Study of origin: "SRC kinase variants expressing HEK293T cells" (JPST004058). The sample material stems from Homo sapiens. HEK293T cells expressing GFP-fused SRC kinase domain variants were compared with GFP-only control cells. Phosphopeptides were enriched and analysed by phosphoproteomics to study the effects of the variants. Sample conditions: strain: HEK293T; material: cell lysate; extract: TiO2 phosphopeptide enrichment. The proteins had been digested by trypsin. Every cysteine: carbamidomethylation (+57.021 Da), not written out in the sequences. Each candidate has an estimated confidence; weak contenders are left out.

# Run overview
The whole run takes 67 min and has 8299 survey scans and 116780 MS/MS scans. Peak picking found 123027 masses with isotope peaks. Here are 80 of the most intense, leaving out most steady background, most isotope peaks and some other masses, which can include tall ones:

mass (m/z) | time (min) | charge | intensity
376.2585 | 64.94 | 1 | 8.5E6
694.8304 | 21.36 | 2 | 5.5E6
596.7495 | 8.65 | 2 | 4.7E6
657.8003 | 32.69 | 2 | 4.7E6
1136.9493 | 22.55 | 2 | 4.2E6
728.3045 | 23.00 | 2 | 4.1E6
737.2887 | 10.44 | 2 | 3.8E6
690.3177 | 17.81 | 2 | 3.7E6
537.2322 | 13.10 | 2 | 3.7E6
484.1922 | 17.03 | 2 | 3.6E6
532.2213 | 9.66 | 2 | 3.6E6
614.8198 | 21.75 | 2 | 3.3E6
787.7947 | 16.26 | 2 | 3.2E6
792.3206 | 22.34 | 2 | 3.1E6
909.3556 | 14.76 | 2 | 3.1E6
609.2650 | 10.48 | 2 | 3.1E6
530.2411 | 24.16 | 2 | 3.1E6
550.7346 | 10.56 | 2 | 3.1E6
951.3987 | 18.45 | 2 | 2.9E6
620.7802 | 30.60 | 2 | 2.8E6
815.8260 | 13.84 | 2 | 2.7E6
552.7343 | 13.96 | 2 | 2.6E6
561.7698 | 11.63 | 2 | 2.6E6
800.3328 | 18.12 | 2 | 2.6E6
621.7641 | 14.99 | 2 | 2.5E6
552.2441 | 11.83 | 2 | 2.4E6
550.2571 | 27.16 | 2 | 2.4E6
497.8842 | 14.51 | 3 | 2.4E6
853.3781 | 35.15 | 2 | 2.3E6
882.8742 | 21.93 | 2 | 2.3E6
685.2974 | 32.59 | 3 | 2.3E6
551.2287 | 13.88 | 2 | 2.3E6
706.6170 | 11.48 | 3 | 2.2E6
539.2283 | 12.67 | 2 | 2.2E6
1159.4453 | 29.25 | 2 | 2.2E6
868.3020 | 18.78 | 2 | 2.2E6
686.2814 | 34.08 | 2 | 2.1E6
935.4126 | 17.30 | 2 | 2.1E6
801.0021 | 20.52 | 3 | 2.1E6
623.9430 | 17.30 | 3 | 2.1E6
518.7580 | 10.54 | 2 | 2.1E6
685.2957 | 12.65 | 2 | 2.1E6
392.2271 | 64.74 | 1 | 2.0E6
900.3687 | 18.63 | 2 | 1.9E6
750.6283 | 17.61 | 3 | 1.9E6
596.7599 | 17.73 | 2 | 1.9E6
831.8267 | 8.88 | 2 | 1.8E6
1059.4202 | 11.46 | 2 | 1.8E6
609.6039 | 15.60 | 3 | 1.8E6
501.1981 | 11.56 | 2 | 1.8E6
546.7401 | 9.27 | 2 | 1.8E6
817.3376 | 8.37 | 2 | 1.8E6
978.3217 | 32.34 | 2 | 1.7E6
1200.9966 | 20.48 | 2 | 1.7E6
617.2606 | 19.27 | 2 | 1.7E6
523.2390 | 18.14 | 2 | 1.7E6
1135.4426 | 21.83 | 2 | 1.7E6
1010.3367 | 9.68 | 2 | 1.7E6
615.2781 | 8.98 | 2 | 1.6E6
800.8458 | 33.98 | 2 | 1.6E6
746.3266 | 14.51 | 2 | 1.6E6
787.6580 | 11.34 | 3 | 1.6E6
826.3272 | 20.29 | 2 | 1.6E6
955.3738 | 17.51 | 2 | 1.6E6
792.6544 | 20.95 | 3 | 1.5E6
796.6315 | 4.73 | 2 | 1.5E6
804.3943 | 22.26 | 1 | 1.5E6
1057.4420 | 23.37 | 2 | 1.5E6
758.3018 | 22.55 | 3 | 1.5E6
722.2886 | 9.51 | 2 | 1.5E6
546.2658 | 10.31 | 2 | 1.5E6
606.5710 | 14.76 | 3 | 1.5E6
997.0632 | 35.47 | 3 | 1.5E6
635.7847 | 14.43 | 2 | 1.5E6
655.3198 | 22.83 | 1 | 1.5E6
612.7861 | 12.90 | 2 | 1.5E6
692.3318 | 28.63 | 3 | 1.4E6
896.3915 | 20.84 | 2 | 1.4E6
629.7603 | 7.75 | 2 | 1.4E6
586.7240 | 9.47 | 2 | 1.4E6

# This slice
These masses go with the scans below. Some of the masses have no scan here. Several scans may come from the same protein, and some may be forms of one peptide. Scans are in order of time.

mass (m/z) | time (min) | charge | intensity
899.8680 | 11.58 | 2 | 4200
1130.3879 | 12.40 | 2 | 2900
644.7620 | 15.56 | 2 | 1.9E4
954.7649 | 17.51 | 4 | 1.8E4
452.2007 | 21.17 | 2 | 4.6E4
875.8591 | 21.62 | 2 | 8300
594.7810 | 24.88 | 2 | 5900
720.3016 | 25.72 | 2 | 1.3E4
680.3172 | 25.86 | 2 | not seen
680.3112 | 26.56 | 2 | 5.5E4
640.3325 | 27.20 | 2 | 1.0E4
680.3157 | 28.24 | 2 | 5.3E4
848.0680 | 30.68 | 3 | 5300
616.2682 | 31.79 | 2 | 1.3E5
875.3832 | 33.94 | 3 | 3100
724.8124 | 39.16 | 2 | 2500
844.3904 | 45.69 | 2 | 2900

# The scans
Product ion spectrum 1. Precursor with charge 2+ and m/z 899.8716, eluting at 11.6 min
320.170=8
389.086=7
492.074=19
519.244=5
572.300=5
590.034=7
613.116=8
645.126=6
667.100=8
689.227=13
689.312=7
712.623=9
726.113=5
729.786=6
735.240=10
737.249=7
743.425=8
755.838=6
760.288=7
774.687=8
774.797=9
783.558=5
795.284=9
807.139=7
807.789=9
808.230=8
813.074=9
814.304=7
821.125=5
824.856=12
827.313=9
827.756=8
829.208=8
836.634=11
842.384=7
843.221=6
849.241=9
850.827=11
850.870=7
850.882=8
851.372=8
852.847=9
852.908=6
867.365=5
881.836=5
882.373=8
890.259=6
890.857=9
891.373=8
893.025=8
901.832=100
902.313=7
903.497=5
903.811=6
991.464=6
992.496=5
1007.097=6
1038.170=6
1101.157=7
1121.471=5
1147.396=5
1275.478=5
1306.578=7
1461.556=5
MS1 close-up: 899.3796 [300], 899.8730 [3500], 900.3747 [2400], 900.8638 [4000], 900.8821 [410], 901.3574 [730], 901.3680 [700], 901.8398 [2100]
First choice: IHSGEKPY[+79.9663]ECPNCK - 90%
From: Zinc finger E-box-binding homeobox 2 (ZEB2, O60315) (or a close relative)
Assignments: 320.170 b3-H2O, 774.797 y12²⁺, 850.882 prec-H3PO4²⁺, 890.857 prec-H2O²⁺, 1121.471 b9, 1147.396 y8, 1461.556 y11

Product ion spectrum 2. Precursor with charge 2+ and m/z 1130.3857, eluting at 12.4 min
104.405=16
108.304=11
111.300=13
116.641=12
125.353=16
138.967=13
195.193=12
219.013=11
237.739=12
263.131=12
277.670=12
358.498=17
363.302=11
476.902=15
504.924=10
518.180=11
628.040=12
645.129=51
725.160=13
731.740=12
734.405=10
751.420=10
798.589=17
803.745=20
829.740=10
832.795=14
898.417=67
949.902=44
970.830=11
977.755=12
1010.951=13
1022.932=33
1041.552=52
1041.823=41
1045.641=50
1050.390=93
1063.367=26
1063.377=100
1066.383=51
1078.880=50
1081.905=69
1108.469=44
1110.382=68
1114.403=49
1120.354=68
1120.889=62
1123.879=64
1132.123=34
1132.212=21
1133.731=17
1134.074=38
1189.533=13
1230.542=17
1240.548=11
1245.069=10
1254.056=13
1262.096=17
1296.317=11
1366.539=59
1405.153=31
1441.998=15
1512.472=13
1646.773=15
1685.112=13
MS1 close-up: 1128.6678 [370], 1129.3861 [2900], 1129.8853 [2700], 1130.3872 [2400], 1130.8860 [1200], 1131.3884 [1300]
First choice: no peptide assigned

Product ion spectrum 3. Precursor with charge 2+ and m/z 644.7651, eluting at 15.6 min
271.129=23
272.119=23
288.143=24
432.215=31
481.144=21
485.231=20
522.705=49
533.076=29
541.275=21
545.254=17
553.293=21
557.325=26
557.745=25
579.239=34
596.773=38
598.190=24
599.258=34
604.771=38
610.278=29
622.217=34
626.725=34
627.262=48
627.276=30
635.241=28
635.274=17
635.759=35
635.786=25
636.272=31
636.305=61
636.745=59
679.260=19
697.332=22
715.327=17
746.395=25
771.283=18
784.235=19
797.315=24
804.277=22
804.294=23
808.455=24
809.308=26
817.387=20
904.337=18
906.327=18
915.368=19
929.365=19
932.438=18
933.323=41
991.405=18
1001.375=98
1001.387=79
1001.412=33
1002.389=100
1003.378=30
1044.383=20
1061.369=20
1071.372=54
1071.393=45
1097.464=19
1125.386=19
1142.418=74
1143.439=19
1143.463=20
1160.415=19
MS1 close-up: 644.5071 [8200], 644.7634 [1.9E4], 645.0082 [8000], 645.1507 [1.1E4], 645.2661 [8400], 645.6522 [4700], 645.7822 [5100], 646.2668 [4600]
First choice: none found

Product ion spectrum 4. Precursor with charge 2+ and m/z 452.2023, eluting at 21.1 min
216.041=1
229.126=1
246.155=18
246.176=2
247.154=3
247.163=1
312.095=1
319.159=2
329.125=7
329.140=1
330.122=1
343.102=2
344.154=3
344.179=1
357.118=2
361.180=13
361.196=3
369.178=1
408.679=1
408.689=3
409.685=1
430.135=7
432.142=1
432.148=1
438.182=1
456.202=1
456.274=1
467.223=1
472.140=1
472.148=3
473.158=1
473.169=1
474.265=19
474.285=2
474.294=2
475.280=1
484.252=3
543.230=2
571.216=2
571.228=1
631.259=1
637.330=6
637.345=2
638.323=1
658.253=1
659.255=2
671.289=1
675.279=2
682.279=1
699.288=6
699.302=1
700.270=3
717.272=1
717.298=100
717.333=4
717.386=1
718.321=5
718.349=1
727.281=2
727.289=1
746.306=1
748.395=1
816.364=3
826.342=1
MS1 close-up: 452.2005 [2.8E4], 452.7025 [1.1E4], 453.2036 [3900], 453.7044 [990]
First choice: SVY[+79.9663]IDAR - 99%
From: Zinc finger CCCH domain-containing protein 15 (ZC3H15, Q8WU90)
Assignments: 216.041 imm(Y(ph)), 229.126 y2-NH3, 246.155 y2, 329.125 internal Y[+79.9663]I-CO, 344.154 y3-NH3, 357.118 internal Y[+79.9663]I, 361.180 y3, 408.689 y6²⁺, 430.135 b3, 472.148 internal Y[+79.9663]ID, 474.265 y4, 543.230 b4, 571.216 internal VY[+79.9663]ID, 658.253 b5, 699.288 y5-H2O, 700.270 y5-NH3, 717.298 y5, 816.364 y6

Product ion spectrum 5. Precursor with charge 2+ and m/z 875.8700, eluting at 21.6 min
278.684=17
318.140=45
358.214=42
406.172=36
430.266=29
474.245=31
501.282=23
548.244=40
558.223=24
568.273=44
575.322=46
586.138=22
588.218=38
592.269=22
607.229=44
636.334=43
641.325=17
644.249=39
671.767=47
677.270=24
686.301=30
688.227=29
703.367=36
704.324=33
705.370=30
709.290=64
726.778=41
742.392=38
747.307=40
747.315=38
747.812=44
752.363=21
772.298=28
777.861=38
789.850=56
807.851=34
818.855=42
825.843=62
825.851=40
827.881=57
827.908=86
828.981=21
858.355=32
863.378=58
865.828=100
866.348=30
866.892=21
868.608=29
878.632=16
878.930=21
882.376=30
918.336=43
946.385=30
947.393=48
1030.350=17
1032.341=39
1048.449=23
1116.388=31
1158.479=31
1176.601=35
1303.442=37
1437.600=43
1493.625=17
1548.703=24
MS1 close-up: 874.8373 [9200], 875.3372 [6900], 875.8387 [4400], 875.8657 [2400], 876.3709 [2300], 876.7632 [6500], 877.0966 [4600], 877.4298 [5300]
First choice: EQGPYETY[+79.9663]EGSPVSK - 90%
From: Ribonucleoside-diphosphate reductase large subunit (RRM1, P23921)
Assignments: 430.266 y4, 558.223 b5-NH3, 703.367 y7, 747.315 y13²⁺, 747.812 y13²⁺ isotope, 946.385 y8, 1030.350 b8-H2O, 1158.479 y10-H2O, 1303.442 b11-H2O, 1493.625 y13

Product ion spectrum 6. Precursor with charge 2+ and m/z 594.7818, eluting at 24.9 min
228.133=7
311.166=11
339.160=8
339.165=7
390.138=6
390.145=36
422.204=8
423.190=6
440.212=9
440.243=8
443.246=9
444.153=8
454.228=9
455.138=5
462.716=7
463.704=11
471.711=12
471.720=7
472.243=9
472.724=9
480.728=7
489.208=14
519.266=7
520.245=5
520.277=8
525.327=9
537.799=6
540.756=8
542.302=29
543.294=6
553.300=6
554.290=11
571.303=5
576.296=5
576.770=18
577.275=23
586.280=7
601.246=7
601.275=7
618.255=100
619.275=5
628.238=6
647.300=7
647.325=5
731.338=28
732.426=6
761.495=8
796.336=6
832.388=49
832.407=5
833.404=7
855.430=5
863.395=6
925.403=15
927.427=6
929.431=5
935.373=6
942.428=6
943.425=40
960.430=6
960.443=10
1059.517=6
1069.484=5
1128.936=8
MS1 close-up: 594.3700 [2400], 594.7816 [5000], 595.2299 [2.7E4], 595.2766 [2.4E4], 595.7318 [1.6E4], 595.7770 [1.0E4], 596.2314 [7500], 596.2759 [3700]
First choice: EVQTIEVY[+79.9663]K - 99%
From: THO complex subunit 6 (THOC6, Q86W42)
Assignments: 228.133 internal VQ, 339.165 b3-H2O, 390.145 y2, 440.212 b4-H2O, 471.720 y7-H2O²⁺, 472.243 internal QTIE, 480.728 y7²⁺, 489.208 y3, 553.300 b5-H2O, 554.290 b5-NH3, 571.303 b5, 618.255 y4, 731.338 y5, 832.388 y6, 942.428 y7-H2O, 943.425 y7-NH3, 960.443 y7, 1059.517 y8

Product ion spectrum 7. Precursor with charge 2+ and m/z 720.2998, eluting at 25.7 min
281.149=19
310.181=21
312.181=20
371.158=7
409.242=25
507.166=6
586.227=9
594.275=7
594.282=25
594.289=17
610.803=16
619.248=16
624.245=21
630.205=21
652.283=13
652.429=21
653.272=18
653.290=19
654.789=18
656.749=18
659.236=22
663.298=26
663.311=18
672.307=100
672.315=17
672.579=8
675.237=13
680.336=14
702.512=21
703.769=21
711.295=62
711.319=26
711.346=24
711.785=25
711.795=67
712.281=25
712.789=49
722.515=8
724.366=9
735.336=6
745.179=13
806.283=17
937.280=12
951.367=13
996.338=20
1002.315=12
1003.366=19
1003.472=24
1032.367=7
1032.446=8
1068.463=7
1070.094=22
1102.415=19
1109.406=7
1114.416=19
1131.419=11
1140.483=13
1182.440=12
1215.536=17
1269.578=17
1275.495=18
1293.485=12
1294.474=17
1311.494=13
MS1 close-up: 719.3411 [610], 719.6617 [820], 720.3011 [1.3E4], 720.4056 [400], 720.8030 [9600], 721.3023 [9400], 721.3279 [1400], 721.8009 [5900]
First choice: KESY[+79.9663]SIY[+79.9663]VYK - 40%; KESYS[+79.9663]IY[+79.9663]VYK - 20%; KESY[+79.9663]SIYVY[+79.9663]K - 20%; KES[+79.9663]YSIY[+79.9663]VYK - 10%
Too few site-determining ions to place the modification firmly.
From: Histone H2B type 3-B (H2BC26, Q8N257) (or a close relative)
Assignments (top candidate): 310.181 y2, 409.242 y3, 507.166 b7-H2O²⁺, 652.283 y4, 675.237 b5, 711.295 prec-H2O²⁺, 711.785 prec-NH3²⁺, 712.281 prec-NH3²⁺ isotope, 1182.440 y8, 1275.495 b9-H2O, 1293.485 b9, 1294.474 y9-NH3, 1311.494 y9

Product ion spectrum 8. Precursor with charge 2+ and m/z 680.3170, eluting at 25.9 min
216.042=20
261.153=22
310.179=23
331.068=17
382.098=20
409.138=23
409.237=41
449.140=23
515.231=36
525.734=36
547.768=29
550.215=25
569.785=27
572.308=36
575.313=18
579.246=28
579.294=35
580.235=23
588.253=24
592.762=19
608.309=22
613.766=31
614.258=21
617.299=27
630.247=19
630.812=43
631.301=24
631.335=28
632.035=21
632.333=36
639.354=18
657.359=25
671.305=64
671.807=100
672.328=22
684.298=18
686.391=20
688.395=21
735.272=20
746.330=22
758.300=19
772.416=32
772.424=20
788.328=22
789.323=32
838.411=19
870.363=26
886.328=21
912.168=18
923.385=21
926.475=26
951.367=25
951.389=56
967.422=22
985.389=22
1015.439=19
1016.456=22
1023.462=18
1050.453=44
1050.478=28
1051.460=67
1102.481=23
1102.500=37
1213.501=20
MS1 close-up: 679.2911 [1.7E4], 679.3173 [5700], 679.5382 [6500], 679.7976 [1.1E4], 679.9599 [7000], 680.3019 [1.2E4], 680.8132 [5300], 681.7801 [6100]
First choice: KESY[+79.9663]SIYVYK - 98%
From: Histone H2B type 3-B (H2BC26, Q8N257) (or a close relative)
Assignments: 216.042 imm(Y(ph)), 310.179 y2, 409.237 y3, 525.734 b8²⁺, 572.308 y4, 631.335 prec-H3PO4²⁺, 671.305 prec-H2O²⁺, 671.807 prec-NH3²⁺, 772.424 y6, 788.328 b6, 923.385 a7, 951.389 b7, 1015.439 y7, 1050.453 b8, 1102.481 y8, 1213.501 b9

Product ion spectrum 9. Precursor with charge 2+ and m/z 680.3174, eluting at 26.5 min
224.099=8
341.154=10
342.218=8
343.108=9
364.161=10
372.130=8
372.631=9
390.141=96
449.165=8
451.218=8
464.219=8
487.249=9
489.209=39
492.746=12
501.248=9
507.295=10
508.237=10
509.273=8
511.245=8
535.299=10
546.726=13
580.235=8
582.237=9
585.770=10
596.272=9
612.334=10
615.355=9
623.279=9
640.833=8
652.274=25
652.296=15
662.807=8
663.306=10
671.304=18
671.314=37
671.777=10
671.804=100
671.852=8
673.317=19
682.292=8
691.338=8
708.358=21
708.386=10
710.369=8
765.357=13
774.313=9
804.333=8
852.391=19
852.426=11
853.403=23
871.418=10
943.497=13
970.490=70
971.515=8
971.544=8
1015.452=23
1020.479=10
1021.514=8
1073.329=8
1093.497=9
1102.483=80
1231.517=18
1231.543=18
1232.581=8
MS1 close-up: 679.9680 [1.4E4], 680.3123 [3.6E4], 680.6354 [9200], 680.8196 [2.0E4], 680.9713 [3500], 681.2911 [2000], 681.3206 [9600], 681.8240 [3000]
First choice: KESYSIYVY[+79.9663]K - 99%
From: Histone H2B type 3-B (H2BC26, Q8N257) (or a close relative)
Assignments: 372.130 y2-H2O, 390.141 y2, 451.218 internal SYSI, 489.209 y3, 508.237 b4, 652.274 y4, 671.314 prec-H2O²⁺, 671.804 prec-NH3²⁺, 691.338 b6-NH3, 708.358 b6, 765.357 y5, 852.391 y6, 853.403 b7-H2O, 871.418 b7, 970.490 b8, 1015.452 y7, 1102.483 y8, 1231.517 y9

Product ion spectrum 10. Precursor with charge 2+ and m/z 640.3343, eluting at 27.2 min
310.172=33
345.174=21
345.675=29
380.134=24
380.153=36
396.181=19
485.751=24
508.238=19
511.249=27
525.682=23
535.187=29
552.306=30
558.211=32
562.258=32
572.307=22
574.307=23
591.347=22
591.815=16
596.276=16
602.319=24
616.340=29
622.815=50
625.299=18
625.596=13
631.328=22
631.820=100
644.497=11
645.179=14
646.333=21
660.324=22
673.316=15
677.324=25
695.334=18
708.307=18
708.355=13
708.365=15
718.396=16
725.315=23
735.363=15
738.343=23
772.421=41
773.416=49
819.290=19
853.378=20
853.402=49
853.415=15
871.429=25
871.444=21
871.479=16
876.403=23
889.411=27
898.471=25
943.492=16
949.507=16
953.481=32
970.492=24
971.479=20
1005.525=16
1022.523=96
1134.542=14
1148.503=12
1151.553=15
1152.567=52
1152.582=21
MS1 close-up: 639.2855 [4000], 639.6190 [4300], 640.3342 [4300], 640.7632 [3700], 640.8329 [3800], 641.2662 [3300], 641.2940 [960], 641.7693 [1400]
Compared with scan 8, the neutral mass is about 79.97 Da lighter. The peaks in common include scan 8's y2, y4 and y6. Moved by the same mass, divided by the ion's charge: scan 8's b6 to 708.355, b7 to 871.429, b8 to 970.492, b8²⁺ to 485.751, y8 to 1022.523.
First choice: KESYSIYVYK - 99%
From: Histone H2B type 3-B (H2BC26, Q8N257) (or a close relative)
Assignments: 310.172 y2, 345.174 b3, 345.675 b6-H2O²⁺, 485.751 b8²⁺, 508.238 b4, 572.307 y4, 631.328 prec-H2O²⁺, 631.820 prec-NH3²⁺, 708.355 b6, 772.421 y6, 853.415 b7-H2O, 871.429 b7, 970.492 b8, 1022.523 y8, 1134.542 y9-NH3, 1151.553 y9

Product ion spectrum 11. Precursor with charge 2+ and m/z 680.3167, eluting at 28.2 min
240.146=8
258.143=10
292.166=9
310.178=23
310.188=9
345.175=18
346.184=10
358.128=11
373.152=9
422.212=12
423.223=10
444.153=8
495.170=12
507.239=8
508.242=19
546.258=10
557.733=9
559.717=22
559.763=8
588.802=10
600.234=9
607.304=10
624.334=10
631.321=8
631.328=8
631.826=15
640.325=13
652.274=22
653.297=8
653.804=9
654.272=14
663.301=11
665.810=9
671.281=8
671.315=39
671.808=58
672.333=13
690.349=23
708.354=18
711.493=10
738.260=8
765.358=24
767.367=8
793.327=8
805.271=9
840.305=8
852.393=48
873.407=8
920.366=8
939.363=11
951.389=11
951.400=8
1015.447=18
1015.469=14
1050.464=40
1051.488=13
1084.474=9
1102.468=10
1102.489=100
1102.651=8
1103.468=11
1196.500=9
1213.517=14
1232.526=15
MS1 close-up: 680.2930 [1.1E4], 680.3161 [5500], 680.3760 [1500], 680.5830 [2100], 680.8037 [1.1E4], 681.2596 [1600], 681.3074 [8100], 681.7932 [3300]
The same precursor as scan 8, but 2 min later. A modification may sit on another residue here, which would move the fragments between the two sites. Recurring here: scan 8's b7, b8, b9, y2, y7 and y8.
First choice: KESYSIY[+79.9663]VYK - 99%
From: Histone H2B type 3-B (H2BC26, Q8N257) (or a close relative)
Assignments: 258.143 b2, 292.166 y2-H2O, 310.178 y2, 345.175 b3, 444.153 internal SIY[+79.9663], 508.242 b4, 631.328 prec-H3PO4²⁺, 652.274 y4, 671.315 prec-H2O²⁺, 671.808 prec-NH3²⁺, 690.349 b6-H2O, 708.354 b6, 765.358 y5, 852.393 y6, 951.389 b7, 1015.447 y7, 1050.464 b8, 1084.474 y8-H2O, 1102.489 y8, 1196.500 b9-NH3, 1213.517 b9

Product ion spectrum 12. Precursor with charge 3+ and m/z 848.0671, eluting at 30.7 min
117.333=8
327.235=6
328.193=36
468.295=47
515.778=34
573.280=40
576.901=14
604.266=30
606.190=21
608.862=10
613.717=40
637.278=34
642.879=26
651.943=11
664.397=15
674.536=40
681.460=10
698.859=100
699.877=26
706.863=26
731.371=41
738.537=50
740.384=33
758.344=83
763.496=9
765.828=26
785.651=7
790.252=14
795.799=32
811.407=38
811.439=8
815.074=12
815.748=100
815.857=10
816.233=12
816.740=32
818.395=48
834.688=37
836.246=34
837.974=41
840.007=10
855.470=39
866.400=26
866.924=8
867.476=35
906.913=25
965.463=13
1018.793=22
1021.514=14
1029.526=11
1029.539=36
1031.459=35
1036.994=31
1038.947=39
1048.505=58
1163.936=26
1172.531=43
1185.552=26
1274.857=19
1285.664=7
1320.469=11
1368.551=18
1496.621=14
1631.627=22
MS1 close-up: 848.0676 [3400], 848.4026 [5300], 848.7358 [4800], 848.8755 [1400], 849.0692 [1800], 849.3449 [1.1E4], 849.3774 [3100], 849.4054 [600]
First choice: KAPAGQEEPGT[+79.9663]PPSSPLSAEQLDR - 85%
From: Uracil-DNA glycosylase (UNG, P13051)
Assignments: 573.280 b12-H3PO4²⁺, 698.859 y13²⁺, 731.371 y6, 740.384 y14-H3PO4²⁺, 811.407 b8, 818.395 y7, 866.400 y16²⁺, 965.463 b10, 1021.514 b21-H3PO4²⁺, 1048.505 b11-H3PO4, 1185.552 y11-NH3, 1496.621 b15-H2O

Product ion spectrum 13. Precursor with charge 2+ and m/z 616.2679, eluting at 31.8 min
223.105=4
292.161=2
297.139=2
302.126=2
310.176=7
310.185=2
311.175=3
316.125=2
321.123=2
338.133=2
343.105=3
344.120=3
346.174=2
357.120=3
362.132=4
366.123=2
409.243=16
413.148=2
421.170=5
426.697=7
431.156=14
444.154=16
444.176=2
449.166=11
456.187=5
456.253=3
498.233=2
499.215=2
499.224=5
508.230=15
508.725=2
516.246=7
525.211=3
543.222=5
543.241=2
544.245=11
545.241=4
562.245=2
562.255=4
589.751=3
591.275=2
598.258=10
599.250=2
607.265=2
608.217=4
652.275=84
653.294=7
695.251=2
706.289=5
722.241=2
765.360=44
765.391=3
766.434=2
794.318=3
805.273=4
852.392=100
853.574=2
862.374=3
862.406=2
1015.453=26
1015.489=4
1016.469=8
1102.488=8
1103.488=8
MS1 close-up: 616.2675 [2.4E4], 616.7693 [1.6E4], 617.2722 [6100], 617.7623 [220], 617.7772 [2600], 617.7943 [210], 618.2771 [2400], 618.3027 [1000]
Against scan 11, this peptide measures about 128.10 Da lighter. The peaks in common include that scan's y2, y4, y5, y6, y7 and y8.
First choice: ESYSIY[+79.9663]VYK - 99%
From: Histone H2B type 3-B (H2BC26, Q8N257) (or a close relative)
Assignments: 310.176 y2, 338.133 internal SYS, 343.105 internal Y[+79.9663]V, 357.120 internal IY[+79.9663], 362.132 b3-H2O, 409.243 y3, 426.697 y6²⁺, 444.154 internal SIY[+79.9663], 449.166 b4-H2O, 456.187 internal IY[+79.9663]V, 499.224 y7-H2O²⁺, 508.230 y7²⁺, 543.222 internal SIY[+79.9663]V, 543.241 y8-NH3²⁺, 562.255 b5-H2O, 607.265 prec-H2O²⁺, 652.275 y4, 765.360 y5, 805.273 b6-H2O, 852.392 y6, 1015.453 y7, 1102.488 y8, 1103.488 y8 isotope

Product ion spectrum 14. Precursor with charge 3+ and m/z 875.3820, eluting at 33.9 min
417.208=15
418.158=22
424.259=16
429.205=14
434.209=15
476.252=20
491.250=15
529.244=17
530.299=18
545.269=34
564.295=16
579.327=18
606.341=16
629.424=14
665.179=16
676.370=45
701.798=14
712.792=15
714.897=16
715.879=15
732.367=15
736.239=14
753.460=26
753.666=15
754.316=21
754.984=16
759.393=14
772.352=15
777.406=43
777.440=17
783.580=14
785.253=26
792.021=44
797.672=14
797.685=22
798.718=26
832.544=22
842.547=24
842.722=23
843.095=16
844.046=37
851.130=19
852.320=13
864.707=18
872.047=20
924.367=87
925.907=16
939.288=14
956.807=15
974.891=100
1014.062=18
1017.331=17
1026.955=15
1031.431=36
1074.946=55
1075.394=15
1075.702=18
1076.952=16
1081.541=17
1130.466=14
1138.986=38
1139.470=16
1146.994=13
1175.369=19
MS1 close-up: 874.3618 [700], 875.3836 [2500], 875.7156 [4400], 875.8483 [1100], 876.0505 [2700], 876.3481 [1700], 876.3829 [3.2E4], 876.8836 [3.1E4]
First choice: AYLQSITPQGY[+79.9663]SDSEERESMPR - 55%
From: Zinc finger E-box-binding homeobox 2 (ZEB2, O60315), if the peptide is right
Assignments: 476.252 b4, 545.269 b5-H2O, 676.370 b6, 759.393 b7-H2O, 777.406 b7, 842.722 prec-H3PO4³⁺, 924.367 y15²⁺, 974.891 y16²⁺, 1031.431 y17²⁺, 1074.946 y18²⁺, 1130.466 y19-NH3²⁺, 1138.986 y19²⁺

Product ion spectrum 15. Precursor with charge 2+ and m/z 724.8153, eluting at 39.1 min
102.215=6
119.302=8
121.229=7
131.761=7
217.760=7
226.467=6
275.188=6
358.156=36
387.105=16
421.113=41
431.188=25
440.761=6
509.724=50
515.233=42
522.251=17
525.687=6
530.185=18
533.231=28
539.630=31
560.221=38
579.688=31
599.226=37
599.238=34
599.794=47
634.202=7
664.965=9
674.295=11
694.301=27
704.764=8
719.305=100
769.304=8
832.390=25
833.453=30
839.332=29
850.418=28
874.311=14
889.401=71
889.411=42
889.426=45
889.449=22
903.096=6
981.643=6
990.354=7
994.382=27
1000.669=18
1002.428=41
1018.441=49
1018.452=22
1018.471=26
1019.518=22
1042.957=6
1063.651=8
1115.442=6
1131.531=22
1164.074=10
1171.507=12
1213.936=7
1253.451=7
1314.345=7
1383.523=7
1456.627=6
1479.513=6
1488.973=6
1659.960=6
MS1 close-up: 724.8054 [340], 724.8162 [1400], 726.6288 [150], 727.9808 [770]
First choice: DDSIEGIY[+79.9663]DTLK - 90%
From: Ribonucleoside-diphosphate reductase large subunit (RRM1, P23921)
Assignments: 509.724 y8²⁺, 560.221 b5, 599.226 b6-H2O, 719.305 y5, 832.390 y6, 889.411 y7, 1018.452 y8, 1131.531 y9

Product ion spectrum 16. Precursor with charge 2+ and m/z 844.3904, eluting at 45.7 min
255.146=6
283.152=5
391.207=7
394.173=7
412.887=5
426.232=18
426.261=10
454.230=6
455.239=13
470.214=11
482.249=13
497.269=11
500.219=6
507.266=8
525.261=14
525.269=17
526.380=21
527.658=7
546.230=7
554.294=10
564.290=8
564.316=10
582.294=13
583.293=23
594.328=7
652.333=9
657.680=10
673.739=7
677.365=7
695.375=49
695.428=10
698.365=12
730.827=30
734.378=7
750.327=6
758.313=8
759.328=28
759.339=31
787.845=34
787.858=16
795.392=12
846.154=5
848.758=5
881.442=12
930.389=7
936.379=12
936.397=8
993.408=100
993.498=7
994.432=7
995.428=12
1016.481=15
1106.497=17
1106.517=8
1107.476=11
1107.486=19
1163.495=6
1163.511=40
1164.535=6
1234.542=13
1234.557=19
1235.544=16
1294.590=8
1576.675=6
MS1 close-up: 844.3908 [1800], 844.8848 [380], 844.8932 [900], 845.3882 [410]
First choice: LGGPEAGLGEY[+79.9663]LFER - 99%
From: Ferritin light chain (FTL, P02792)
Assignments: 454.230 b5, 507.266 b6-H2O, 525.269 b6, 554.294 a7, 564.316 y4, 582.294 b7, 677.365 b8-H2O, 695.375 b8, 730.827 y12²⁺, 734.378 b9-H2O, 750.327 y13-H2O²⁺, 759.339 y13²⁺, 787.845 y14²⁺, 795.392 prec-H3PO4²⁺, 881.442 b10, 936.379 y6, 993.408 y7, 1106.497 y8, 1163.511 y9, 1234.557 y10

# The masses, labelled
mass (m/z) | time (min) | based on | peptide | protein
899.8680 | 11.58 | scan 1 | IHSGEKPY[+79.9663]ECPNCK | ZEB2 (or a close relative)
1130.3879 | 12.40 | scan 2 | unknown | -
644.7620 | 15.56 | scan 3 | unknown | -
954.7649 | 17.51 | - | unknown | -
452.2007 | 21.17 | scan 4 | SVY[+79.9663]IDAR | ZC3H15
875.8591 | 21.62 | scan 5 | EQGPYETY[+79.9663]EGSPVSK | RRM1
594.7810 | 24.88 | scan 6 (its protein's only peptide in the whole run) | EVQTIEVY[+79.9663]K | THOC6 (rests on one peptide)
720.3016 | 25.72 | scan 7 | KESY[+79.9663]SIY[+79.9663]VYK (site uncertain) | H2BC26 (or a close relative)
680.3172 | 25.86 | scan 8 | KESY[+79.9663]SIYVYK | H2BC26 (or a close relative)
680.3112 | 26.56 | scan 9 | KESYSIYVY[+79.9663]K | H2BC26 (or a close relative)
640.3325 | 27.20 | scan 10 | KESYSIYVYK | H2BC26 (or a close relative)
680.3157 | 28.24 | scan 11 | KESYSIY[+79.9663]VYK | H2BC26 (or a close relative)
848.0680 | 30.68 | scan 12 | KAPAGQEEPGT[+79.9663]PPSSPLSAEQLDR | UNG
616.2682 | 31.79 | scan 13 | ESYSIY[+79.9663]VYK | H2BC26 (or a close relative)
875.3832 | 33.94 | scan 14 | AYLQSITPQGY[+79.9663]SDSEERESMPR (uncertain) | ZEB2, if the peptide is right
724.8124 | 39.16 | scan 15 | DDSIEGIY[+79.9663]DTLK | RRM1
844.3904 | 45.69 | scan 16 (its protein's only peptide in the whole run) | LGGPEAGLGEY[+79.9663]LFER | FTL (rests on one peptide)

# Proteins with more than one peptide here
- Scans 5 and 15: 2 peptides of Ribonucleoside-diphosphate reductase large subunit (RRM1, P23921). These scans cover residues 225-236 and 549-563 of its 792 residues.
- Scans 7, 8, 9, 10, 11 and 13: 2 peptides of Histone H2B type 3-B (H2BC26, Q8N257). These scans cover residues 35-44 of its 126 residues. Each could also come from a close relative.